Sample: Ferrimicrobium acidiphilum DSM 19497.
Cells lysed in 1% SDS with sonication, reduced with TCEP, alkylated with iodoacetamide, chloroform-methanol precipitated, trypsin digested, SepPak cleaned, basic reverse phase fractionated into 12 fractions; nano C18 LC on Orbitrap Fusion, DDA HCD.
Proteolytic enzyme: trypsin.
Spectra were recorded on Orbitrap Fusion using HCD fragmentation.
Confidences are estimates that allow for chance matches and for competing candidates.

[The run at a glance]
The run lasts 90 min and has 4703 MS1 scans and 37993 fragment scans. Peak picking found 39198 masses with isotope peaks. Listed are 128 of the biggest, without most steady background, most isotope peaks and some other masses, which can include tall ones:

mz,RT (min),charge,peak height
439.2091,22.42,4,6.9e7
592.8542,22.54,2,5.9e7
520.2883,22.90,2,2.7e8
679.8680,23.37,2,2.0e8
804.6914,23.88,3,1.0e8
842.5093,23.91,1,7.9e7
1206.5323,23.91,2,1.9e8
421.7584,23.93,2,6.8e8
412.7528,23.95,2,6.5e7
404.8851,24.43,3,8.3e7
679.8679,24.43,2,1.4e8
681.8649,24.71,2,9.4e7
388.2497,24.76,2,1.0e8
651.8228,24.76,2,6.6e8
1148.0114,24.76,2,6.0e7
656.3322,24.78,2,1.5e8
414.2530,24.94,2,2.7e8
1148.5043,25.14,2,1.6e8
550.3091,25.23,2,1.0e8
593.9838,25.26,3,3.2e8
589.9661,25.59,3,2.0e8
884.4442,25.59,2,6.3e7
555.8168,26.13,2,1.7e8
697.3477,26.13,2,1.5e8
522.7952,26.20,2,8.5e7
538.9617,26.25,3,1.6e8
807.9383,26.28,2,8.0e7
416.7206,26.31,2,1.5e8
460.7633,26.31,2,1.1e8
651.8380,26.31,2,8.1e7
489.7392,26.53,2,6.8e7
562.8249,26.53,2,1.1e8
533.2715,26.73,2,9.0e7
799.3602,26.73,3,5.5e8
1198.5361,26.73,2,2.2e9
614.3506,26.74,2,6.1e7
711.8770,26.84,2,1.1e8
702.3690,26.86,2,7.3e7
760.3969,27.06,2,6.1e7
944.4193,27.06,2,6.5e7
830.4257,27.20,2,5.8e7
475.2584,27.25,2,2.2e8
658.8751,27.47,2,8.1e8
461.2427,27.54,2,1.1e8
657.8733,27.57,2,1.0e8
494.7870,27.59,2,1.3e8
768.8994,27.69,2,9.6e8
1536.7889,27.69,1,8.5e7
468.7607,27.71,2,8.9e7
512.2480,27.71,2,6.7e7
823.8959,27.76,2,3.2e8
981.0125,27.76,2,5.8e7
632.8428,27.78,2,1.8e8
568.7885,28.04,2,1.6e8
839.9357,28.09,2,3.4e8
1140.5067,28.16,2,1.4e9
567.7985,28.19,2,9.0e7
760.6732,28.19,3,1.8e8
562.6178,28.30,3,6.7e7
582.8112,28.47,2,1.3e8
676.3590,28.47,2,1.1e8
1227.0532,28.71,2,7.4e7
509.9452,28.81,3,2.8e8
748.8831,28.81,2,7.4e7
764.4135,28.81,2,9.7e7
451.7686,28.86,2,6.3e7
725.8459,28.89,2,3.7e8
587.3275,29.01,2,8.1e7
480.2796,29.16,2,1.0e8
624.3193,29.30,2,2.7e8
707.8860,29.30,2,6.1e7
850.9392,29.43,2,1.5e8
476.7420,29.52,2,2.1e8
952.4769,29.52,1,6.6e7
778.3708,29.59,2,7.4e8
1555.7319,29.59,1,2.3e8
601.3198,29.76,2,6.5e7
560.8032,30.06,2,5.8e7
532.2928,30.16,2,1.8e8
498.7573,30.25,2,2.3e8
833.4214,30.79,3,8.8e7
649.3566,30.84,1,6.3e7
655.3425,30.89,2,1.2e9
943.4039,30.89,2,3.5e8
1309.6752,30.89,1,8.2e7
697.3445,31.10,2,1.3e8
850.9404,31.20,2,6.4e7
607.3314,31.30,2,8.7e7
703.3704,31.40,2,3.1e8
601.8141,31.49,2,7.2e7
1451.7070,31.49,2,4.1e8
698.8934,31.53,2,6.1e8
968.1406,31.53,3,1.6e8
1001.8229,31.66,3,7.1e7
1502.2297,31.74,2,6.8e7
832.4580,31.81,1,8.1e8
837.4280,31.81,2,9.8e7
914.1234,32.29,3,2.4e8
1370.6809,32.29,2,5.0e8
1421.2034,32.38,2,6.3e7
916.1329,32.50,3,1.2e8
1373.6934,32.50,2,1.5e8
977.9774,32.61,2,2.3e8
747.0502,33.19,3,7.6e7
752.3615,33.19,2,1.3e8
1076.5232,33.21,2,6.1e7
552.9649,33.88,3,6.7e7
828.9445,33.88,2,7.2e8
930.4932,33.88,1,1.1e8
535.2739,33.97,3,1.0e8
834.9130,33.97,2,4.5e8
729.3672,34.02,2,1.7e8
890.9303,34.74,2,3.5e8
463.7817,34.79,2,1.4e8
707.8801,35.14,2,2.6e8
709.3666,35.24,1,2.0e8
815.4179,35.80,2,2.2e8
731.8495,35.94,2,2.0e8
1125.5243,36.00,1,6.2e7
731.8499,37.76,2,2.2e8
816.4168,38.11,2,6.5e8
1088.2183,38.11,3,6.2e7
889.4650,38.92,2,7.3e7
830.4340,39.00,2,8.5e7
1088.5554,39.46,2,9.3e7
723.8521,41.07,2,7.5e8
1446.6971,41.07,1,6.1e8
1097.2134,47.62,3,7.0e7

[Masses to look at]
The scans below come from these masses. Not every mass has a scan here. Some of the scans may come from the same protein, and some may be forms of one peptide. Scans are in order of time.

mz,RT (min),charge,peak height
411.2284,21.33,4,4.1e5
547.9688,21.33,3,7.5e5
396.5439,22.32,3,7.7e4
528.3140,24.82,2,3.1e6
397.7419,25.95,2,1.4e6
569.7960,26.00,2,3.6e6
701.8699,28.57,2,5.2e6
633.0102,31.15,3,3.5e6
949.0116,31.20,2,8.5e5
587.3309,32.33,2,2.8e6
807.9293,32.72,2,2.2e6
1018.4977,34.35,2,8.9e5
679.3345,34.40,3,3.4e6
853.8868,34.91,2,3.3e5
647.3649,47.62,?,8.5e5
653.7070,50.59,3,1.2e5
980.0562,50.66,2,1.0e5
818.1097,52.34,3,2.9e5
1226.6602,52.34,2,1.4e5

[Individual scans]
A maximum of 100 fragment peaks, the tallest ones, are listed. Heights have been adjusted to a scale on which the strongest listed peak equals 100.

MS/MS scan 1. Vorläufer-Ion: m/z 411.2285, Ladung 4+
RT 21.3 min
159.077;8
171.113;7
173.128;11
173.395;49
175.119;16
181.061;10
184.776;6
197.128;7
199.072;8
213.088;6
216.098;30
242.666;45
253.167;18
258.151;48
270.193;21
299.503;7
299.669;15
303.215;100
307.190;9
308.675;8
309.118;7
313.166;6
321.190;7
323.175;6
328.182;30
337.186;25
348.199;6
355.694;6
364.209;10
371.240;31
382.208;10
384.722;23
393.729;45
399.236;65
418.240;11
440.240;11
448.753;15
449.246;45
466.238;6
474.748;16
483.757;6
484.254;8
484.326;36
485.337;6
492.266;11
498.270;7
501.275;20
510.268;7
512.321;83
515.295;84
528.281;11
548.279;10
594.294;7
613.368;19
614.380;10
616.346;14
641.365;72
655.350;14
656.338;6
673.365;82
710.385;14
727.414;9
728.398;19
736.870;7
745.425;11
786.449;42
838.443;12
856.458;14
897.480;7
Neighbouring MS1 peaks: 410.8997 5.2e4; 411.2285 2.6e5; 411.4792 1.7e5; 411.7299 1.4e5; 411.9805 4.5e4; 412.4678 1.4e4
Ion assignments: int GT at 159.077, int LG at 171.113, y1 at 175.119, int PD at 213.088, int SQ at 216.098, b2-17 at 253.167, y4^2+ at 258.151, b2 at 270.193, y5-18^2+ at 299.669, y2 at 303.215, y5^2+ at 308.675, b5^2+ at 321.190, y6-18^2+ at 328.182, y6^2+ at 337.186, b6-18^2+ at 355.694, a3 at 371.240, b3-17 at 382.208, y7-18^2+ at 384.722, y7^2+ at 393.729, b3 at 399.236, y3 at 418.240, y8-18^2+ at 448.753, y8-17^2+ at 449.246, a4 at 484.326, y9-18^2+ at 492.266, y4-17 at 498.270, y9^2+ at 501.275, b4 at 512.321, y4 at 515.295, int RELE at 528.281, a5 at 613.368, y5 at 616.346, b5 at 641.365, y6-18 at 655.350, y6-17 at 656.338, y6 at 673.365, b6-18 at 710.385, b6 at 728.398, y7 at 786.449, b7-18 at 838.443, b7 at 856.458, y8-17 at 897.480
Sequence: LRELESQLGTPDKR, probability 0.99
From: NAD-specific glutamate dehydrogenase (gdhB, A0A0D8FYP6)

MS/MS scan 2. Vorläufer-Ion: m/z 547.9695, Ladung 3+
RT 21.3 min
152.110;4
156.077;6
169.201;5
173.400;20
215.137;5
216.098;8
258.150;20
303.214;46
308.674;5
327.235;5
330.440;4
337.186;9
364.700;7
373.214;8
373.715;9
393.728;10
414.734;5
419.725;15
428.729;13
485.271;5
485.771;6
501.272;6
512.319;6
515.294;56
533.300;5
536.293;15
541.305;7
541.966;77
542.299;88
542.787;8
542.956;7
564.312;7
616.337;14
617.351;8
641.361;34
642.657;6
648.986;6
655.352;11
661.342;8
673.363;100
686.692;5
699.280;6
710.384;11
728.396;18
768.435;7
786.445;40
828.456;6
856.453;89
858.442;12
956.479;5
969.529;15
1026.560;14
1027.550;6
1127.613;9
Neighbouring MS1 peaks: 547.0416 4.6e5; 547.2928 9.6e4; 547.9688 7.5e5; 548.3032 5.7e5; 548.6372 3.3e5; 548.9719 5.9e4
Same neutral mass as scan 1, at another charge and at about the same time. Shared peaks include scan 1's y4^2+, y5, y5^2+, y6, y6^2+, y7, y7^2+ and y9^2+.
Ion assignments: y2^2+ at 152.110, int SQ at 216.098, y4^2+ at 258.150, y2 at 303.214, y5^2+ at 308.674, y6^2+ at 337.186, b6^2+ at 364.700, y7^2+ at 393.728, b7-18^2+ at 419.725, b7^2+ at 428.729, b8^2+ at 485.271, b8^2+ M+1 at 485.771, y9^2+ at 501.272, b4 at 512.319, y4 at 515.294, precursor-18^3+ at 541.966, precursor-17^3+ at 542.299, b10^2+ at 564.312, y5 at 616.337, b5 at 641.361, y6-18 at 655.352, b12-18^2+ at 661.342, y6 at 673.363, b6-18 at 710.384, b6 at 728.396, y7-18 at 768.435, y7 at 786.445, a7 at 828.456, b7 at 856.453, b8 at 969.529, b9 at 1026.560, b10 at 1127.613
Sequence: LRELESQLGTPDKR, probability 0.99
From: NAD-specific glutamate dehydrogenase (gdhB, A0A0D8FYP6)

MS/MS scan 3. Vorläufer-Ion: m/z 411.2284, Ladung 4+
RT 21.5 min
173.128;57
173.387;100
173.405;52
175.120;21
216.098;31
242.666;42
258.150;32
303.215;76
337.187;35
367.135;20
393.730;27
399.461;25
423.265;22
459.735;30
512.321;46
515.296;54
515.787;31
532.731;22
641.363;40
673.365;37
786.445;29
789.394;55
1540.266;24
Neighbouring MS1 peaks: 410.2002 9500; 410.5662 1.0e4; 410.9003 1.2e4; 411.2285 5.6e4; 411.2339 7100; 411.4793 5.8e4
Same precursor as scan 1 and at about the same time. The peaks in common include that scan's y1, y2, y4, y4^2+, y6, y6^2+, y7 and y7^2+.
Ion assignments: y1 at 175.120, int SQ at 216.098, y4^2+ at 258.150, y2 at 303.215, y6^2+ at 337.187, y7^2+ at 393.730, b4 at 512.321, y4 at 515.296, b5 at 641.363, y6 at 673.365, y7 at 786.445
Sequence: LRELESQLGTPDKR, probability 0.99
From: NAD-specific glutamate dehydrogenase (gdhB, A0A0D8FYP6)

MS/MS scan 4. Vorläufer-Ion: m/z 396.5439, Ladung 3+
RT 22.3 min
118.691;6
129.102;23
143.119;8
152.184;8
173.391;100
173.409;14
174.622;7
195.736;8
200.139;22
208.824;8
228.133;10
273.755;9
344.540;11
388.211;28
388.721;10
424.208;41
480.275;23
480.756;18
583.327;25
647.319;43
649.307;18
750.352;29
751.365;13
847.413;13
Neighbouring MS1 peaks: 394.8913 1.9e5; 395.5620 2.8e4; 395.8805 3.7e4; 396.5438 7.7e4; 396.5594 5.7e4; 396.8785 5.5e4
Ion assignments: a2 at 200.139, b2 at 228.133, y7^2+ at 424.208, y8^2+ at 480.756, y5 at 649.307, y6 at 750.352, y7 at 847.413
Sequence: NLLPTSHSYR, probability 0.90
From: NAD-specific glutamate dehydrogenase (gdhB, A0A0D8FYP6)

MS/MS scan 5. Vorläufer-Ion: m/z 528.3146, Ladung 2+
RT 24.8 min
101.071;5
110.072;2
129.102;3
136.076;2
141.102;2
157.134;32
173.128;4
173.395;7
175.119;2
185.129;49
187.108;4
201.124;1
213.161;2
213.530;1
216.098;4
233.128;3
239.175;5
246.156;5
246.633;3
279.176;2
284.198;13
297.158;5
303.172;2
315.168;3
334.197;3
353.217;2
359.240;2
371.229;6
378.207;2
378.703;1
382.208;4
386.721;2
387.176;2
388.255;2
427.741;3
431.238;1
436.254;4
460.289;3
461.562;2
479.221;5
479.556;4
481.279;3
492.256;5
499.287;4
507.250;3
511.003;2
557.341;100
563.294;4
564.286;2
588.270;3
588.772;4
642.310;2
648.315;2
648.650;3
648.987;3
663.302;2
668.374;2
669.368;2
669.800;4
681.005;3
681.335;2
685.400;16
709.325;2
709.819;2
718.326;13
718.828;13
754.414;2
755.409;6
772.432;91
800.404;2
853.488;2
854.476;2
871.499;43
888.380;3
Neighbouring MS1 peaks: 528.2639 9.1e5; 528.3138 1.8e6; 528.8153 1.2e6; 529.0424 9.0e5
Ion assignments: imm(Q) at 101.071, a2 at 157.134, y1 at 175.119, b2 at 185.129, int VS at 187.108, int LV at 213.161, int SQ at 216.098, y2 at 246.156, y5^2+ at 279.176, b3 at 284.198, int VSQ-18 at 297.158, int VSQ at 315.168, y6-18^2+ at 334.197, b4-18 at 353.217, y3 at 359.240, b4 at 371.229, y7-17^2+ at 378.207, y7^2+ at 386.721, y8-17^2+ at 427.741, y8^2+ at 436.254, y4 at 460.289, b5-18 at 481.279, b5 at 499.287, y5 at 557.341, y6-17 at 668.374, y6 at 685.400, y7-17 at 755.409, y7 at 772.432, y8-18 at 853.488, y8-17 at 854.476, y8 at 871.499
Sequence: ALVSQPTLAR, probability 0.99
From: NAD-specific glutamate dehydrogenase (gdhB, A0A0D8FYP6)

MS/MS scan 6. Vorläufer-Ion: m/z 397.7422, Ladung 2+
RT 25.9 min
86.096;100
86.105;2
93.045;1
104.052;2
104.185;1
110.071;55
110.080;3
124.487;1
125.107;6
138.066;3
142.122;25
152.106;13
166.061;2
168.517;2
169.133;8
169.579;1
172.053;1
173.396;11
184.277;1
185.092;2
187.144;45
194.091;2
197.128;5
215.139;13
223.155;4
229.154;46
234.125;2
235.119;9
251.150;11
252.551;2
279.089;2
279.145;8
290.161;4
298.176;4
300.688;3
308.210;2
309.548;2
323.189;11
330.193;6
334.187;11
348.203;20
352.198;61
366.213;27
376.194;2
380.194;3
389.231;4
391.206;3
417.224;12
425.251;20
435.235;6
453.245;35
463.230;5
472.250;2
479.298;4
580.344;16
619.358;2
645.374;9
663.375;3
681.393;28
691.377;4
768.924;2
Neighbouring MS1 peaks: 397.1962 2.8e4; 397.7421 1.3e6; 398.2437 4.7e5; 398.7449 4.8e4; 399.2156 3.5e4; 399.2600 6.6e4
Ion assignments: imm(L/I) at 86.096, imm(H) at 110.071, a2 at 187.144, b2-18 at 197.128, b2 at 215.139, int IH-28 at 223.155, y2 at 229.154, int HP at 235.119, int IH at 251.150, b3-18 at 298.176, b6-18^2+ at 323.189, int TIH-18 at 334.187, y3-18 at 348.203, int TIH at 352.198, y3 at 366.213, precursor-17^2+ at 389.231, int TTIH at 453.245, y4 at 479.298, y5 at 580.344, b6-18 at 645.374, y6 at 681.393
Sequence: LTTIHPI, probability 0.99
From: NAD-specific glutamate dehydrogenase (gdhB, A0A0D8FYP6)

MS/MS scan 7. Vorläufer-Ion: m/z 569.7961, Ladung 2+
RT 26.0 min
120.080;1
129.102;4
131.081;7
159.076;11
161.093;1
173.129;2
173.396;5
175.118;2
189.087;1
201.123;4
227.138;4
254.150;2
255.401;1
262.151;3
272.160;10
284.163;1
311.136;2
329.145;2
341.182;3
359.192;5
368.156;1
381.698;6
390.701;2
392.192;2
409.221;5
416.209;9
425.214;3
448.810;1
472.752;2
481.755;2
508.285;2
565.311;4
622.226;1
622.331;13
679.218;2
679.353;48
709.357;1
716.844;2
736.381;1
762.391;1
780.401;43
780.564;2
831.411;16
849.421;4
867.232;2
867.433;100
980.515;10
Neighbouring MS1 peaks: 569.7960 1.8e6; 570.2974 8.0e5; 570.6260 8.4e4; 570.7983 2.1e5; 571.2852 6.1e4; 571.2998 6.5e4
Ion assignments: imm(F) at 120.080, a2 at 131.081, b2 at 159.076, int ST-28 at 161.093, int IS-28 at 173.129, y1 at 175.118, int ST at 189.087, int IS at 201.123, b3-18 at 254.150, y2 at 262.151, b3 at 272.160, b4-18 at 341.182, b4 at 359.192, y8-18^2+ at 381.698, y8^2+ at 390.701, y3-17 at 392.192, y3 at 409.221, y9-18^2+ at 425.214, y10-18^2+ at 481.755, y4 at 508.285, y5 at 565.311, y6 at 622.331, y7 at 679.353, y8-18 at 762.391, y8 at 780.401, y9-18 at 849.421, y9 at 867.433, y10 at 980.515
Sequence: SAISTGGGVFSR, probability 0.99
From: NAD-specific glutamate dehydrogenase (gdhB, A0A0D8FYP6)

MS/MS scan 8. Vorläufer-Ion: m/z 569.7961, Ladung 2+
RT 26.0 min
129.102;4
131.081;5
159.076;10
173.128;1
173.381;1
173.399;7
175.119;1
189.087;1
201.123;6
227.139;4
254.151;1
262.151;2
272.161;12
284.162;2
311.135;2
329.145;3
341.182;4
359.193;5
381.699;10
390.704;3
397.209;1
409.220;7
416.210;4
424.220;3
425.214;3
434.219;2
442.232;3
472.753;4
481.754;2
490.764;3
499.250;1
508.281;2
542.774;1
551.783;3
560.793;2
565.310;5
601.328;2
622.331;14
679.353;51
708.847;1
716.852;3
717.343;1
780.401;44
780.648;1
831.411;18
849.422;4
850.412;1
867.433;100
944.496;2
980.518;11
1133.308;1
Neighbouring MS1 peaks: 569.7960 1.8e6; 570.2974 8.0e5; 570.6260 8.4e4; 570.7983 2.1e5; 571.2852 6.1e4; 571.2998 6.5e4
Same precursor as scan 7 and at about the same time. The peaks in common include scan 7's y3, y5, y6, y7, y8, y8^2+, y9 and y10.
Ion assignments: a2 at 131.081, b2 at 159.076, int IS-28 at 173.128, y1 at 175.119, int ST at 189.087, int IS at 201.123, b3-18 at 254.151, y2 at 262.151, b3 at 272.161, b4-18 at 341.182, b4 at 359.193, y8-18^2+ at 381.699, y8^2+ at 390.704, y3 at 409.220, y9-18^2+ at 425.214, y9^2+ at 434.219, b5-18 at 442.232, y10-18^2+ at 481.754, y10^2+ at 490.764, b6-18 at 499.250, precursor-18^2+ at 560.793, y5 at 565.310, y6 at 622.331, y7 at 679.353, y8 at 780.401, y9-18 at 849.422, y9-17 at 850.412, y9 at 867.433, y10 at 980.518
Sequence: SAISTGGGVFSR, probability 0.99
From: NAD-specific glutamate dehydrogenase (gdhB, A0A0D8FYP6)

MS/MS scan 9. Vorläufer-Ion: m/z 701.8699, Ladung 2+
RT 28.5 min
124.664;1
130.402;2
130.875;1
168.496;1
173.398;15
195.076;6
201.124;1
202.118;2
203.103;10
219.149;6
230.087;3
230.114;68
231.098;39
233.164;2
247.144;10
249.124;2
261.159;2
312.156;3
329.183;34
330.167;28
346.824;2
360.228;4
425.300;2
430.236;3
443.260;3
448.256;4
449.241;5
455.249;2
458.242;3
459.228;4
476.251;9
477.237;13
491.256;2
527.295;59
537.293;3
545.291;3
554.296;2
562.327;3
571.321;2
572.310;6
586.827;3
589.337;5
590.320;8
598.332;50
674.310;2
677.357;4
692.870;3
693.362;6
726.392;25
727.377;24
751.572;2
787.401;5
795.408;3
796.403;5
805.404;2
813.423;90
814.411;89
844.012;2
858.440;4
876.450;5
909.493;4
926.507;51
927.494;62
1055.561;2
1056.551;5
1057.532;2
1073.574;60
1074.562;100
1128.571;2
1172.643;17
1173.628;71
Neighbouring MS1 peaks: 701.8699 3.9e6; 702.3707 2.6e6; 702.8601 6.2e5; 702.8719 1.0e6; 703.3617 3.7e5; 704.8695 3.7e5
Ion assignments: int LS at 201.124, a2 at 203.103, int VF-28 at 219.149, b2 at 231.098, int FL-28 at 233.164, int VF at 247.144, int FL at 261.159, b3-18 at 312.156, int LSQ at 329.183, b3 at 330.167, int VFL at 360.228, a4 at 449.241, y9-17^2+ at 455.249, b4-18 at 459.228, int FLSQ at 476.251, b4 at 477.237, y5 at 527.295, y10^2+ at 537.293, a5 at 562.327, b5-18 at 572.310, y11^2+ at 586.827, b5 at 590.320, y6 at 598.332, b6 at 677.357, precursor-18^2+ at 692.870, precursor-17^2+ at 693.362, y7 at 726.392, b7-18 at 787.401, y8-18 at 795.408, y8-17 at 796.403, b7 at 805.404, y8 at 813.423, b8-18 at 858.440, b8 at 876.450, y9 at 926.507, y10-18 at 1055.561, b10-17 at 1057.532, y10 at 1073.574, y11 at 1172.643
Sequence: TQ(deam)VFLSQAPTGPR, probability 0.98
From: NAD-specific glutamate dehydrogenase (gdhB, A0A0D8FYP6)

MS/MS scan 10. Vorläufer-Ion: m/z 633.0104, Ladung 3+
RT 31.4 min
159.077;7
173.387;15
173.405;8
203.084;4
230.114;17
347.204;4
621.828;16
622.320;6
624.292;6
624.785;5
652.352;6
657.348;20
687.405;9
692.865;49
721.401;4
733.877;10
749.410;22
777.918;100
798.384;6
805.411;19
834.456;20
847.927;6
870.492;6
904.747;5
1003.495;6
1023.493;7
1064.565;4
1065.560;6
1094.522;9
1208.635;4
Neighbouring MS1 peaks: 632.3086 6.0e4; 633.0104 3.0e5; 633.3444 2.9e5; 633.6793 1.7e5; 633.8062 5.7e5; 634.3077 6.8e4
Ion assignments: b2 at 159.077, b3 at 230.114, y3 at 347.204, y11^2+ at 621.828, y12^2+ at 657.348, y13^2+ at 692.865, y14^2+ at 749.410, y15^2+ at 777.918, y16^2+ at 834.456
Sequence: TGAIGLAAPEVADRLDTAR, probability 0.90
From: NAD-specific glutamate dehydrogenase (gdhB, A0A0D8FYP6)

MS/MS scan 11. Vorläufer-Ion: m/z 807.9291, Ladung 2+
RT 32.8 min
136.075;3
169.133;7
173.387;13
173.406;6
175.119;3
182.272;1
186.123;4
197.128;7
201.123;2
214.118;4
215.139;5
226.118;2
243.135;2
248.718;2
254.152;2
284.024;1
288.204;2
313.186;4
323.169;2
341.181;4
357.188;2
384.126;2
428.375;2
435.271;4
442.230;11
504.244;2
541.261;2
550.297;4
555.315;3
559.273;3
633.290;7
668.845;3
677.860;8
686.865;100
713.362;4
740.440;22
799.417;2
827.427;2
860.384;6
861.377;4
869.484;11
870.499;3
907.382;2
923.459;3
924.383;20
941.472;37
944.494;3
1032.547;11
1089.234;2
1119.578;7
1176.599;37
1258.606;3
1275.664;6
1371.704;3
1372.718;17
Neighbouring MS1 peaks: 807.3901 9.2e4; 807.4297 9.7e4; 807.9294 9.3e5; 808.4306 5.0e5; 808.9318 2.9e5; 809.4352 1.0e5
Ion assignments: imm(Y) at 136.075, int PV-28 at 169.133, y1 at 175.119, int PV at 197.128, a2 at 215.139, b2 at 243.135, int PVG at 254.152, y2 at 288.204, int PVGS at 341.181, int PVGSY at 504.244, int PVGSYE at 633.290, y12-18^2+ at 677.860, y12^2+ at 686.865, y6 at 740.440, precursor-17^2+ at 799.417, y7 at 869.484, y8 at 1032.547, y9 at 1119.578, y10 at 1176.599, y11 at 1275.664, y12 at 1372.718
Sequence: EIPVGSYEPNQLIR, probability 0.99
From: NAD-specific glutamate dehydrogenase (gdhB, A0A0D8FYP6)

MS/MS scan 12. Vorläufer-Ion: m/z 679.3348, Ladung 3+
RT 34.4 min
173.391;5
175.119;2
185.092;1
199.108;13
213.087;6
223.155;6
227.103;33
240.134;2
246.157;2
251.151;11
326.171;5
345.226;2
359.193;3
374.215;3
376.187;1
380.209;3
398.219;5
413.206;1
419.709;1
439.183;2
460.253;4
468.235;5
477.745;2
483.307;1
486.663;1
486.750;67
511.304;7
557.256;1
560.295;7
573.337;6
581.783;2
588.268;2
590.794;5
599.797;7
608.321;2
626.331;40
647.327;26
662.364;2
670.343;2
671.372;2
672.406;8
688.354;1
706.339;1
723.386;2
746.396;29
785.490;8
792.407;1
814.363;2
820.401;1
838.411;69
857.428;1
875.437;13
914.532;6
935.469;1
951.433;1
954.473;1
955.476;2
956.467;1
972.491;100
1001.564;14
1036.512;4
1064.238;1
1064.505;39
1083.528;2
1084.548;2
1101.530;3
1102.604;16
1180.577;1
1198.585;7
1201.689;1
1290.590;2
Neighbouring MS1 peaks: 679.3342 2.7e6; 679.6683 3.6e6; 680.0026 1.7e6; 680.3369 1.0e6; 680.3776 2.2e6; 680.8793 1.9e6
Ion assignments: y1 at 175.119, int DP-28 at 185.092, int PE-28 at 199.108, int DP at 213.087, a2 at 223.155, int PE at 227.103, y2 at 246.157, b2 at 251.151, int LDP at 326.171, y3 at 374.215, int FLD at 376.187, b3-18 at 380.209, b3 at 398.219, int PEVS at 413.206, b7^2+ at 419.709, int PDPE at 439.183, b8^2+ at 468.235, y8-18^2+ at 477.745, a4 at 483.307, y8^2+ at 486.750, b4 at 511.304, y4 at 560.295, y10-18^2+ at 590.794, y10^2+ at 599.797, b5-18 at 608.321, b5 at 626.331, y5 at 647.327, b6 at 723.386, y6 at 746.396, b7-18 at 820.401, b7 at 838.411, y7-18 at 857.428, y7 at 875.437, b8 at 935.469, y8-18 at 954.473, y8 at 972.491, a9 at 1036.512, b9 at 1064.505, y9-18 at 1083.528, y9 at 1101.530, y10-18 at 1180.577, y10 at 1198.585, b11 at 1290.590
Sequence: HIFLDPDPEPEVSWQAR, probability 0.99
From: NAD-specific glutamate dehydrogenase (gdhB, A0A0D8FYP6)

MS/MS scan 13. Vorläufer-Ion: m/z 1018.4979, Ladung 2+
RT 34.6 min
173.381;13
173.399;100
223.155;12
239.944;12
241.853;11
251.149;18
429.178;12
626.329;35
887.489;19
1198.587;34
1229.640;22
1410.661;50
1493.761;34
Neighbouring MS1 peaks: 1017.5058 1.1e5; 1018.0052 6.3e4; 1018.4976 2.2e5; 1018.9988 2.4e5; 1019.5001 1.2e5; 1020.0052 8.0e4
The same neutral mass as scan 12, in a different charge state and at about the same time. The peaks in common include scan 12's b2, b5 and y10.
Ion assignments: a2 at 223.155, b2 at 251.149, b5 at 626.329, y10 at 1198.587, y12 at 1410.661
Sequence: HIFLDPDPEPEVSWQAR, probability 0.60
From: NAD-specific glutamate dehydrogenase (gdhB, A0A0D8FYP6), if the peptide is right

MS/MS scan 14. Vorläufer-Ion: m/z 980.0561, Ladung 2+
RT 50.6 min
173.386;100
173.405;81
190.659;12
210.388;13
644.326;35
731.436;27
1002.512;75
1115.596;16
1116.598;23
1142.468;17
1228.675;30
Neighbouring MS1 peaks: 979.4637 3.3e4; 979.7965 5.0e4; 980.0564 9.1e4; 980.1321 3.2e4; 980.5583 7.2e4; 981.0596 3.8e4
Ion assignments: y6 at 644.326, b6 at 731.436, y10 at 1002.512, y11 at 1115.596, y12 at 1228.675
Sequence: LVLEYILLGSLTPDGLDK, probability 0.60
From: NAD-specific glutamate dehydrogenase (gdhB, A0A0D8FYP6), if the peptide is right

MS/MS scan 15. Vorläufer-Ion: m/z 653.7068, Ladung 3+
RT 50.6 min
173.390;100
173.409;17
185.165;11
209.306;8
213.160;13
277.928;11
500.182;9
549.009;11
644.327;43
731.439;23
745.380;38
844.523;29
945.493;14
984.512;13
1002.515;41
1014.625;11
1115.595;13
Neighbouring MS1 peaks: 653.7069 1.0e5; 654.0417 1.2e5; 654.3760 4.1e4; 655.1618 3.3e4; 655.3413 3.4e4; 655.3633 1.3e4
Ion assignments: a2 at 185.165, b2 at 213.160, y6 at 644.327, b6 at 731.439, y7 at 745.380, b7 at 844.523, y9 at 945.493, y10-18 at 984.512, y10 at 1002.515, b9 at 1014.625, y11 at 1115.595
Sequence: LVLEYILLGSLTPDGLDK, probability 0.90
From: NAD-specific glutamate dehydrogenase (gdhB, A0A0D8FYP6)

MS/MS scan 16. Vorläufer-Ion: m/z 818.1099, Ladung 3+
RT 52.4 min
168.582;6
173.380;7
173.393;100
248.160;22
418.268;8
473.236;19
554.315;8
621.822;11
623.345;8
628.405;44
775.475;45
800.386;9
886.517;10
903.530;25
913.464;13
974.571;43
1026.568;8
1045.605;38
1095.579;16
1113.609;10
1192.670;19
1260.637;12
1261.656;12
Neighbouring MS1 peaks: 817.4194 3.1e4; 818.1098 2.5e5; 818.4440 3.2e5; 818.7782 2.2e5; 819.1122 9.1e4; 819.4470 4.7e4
Ion assignments: y2 at 248.160, y4 at 418.268, b5 at 473.236, y6 at 628.405, y7 at 775.475, b8 at 800.386, y8-17 at 886.517, y8 at 903.530, b9 at 913.464, y9 at 974.571, y10 at 1045.605, b11-18 at 1095.579, y11 at 1192.670, b12 at 1260.637
Sequence: VSSAQPTELLSFFAAQFPIAVTK, probability 0.99
From: NAD-specific glutamate dehydrogenase (gdhB, A0A0D8FYP6)

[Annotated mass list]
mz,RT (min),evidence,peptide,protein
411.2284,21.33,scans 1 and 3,LRELESQLGTPDKR,gdhB
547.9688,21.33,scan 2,LRELESQLGTPDKR,gdhB
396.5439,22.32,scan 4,NLLPTSHSYR,gdhB
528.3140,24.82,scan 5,ALVSQPTLAR,gdhB
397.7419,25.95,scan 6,LTTIHPI,gdhB
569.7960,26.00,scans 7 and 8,SAISTGGGVFSR,gdhB
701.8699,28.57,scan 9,TQ(deam)VFLSQAPTGPR,gdhB
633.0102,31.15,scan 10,TGAIGLAAPEVADRLDTAR,gdhB
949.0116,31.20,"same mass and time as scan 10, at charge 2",TGAIGLAAPEVADRLDTAR,gdhB
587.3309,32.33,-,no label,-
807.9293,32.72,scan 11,EIPVGSYEPNQLIR,gdhB
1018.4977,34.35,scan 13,HIFLDPDPEPEVSWQAR (uncertain),"gdhB, if the peptide is right"
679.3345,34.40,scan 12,HIFLDPDPEPEVSWQAR,gdhB
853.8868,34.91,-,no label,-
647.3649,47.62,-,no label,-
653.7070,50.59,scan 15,LVLEYILLGSLTPDGLDK,gdhB
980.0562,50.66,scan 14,LVLEYILLGSLTPDGLDK (uncertain),"gdhB, if the peptide is right"
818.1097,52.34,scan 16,VSSAQPTELLSFFAAQFPIAVTK,gdhB
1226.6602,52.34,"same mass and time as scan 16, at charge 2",VSSAQPTELLSFFAAQFPIAVTK,gdhB

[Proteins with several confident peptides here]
- Scans 1, 2, 3, 4, 5, 6, 7, 8, 9, 10, 11, 12, 15 and 16: 11 peptides of NAD-specific glutamate dehydrogenase (gdhB, A0A0D8FYP6). These scans cover residues 21-34, 143-149, 162-184, 320-338, 342-351, 389-401, 444-461, 671-680, 985-1001, 1019-1030 and 1046-1059 of its 1555 residues. Scans 13 and 14 may belong here too.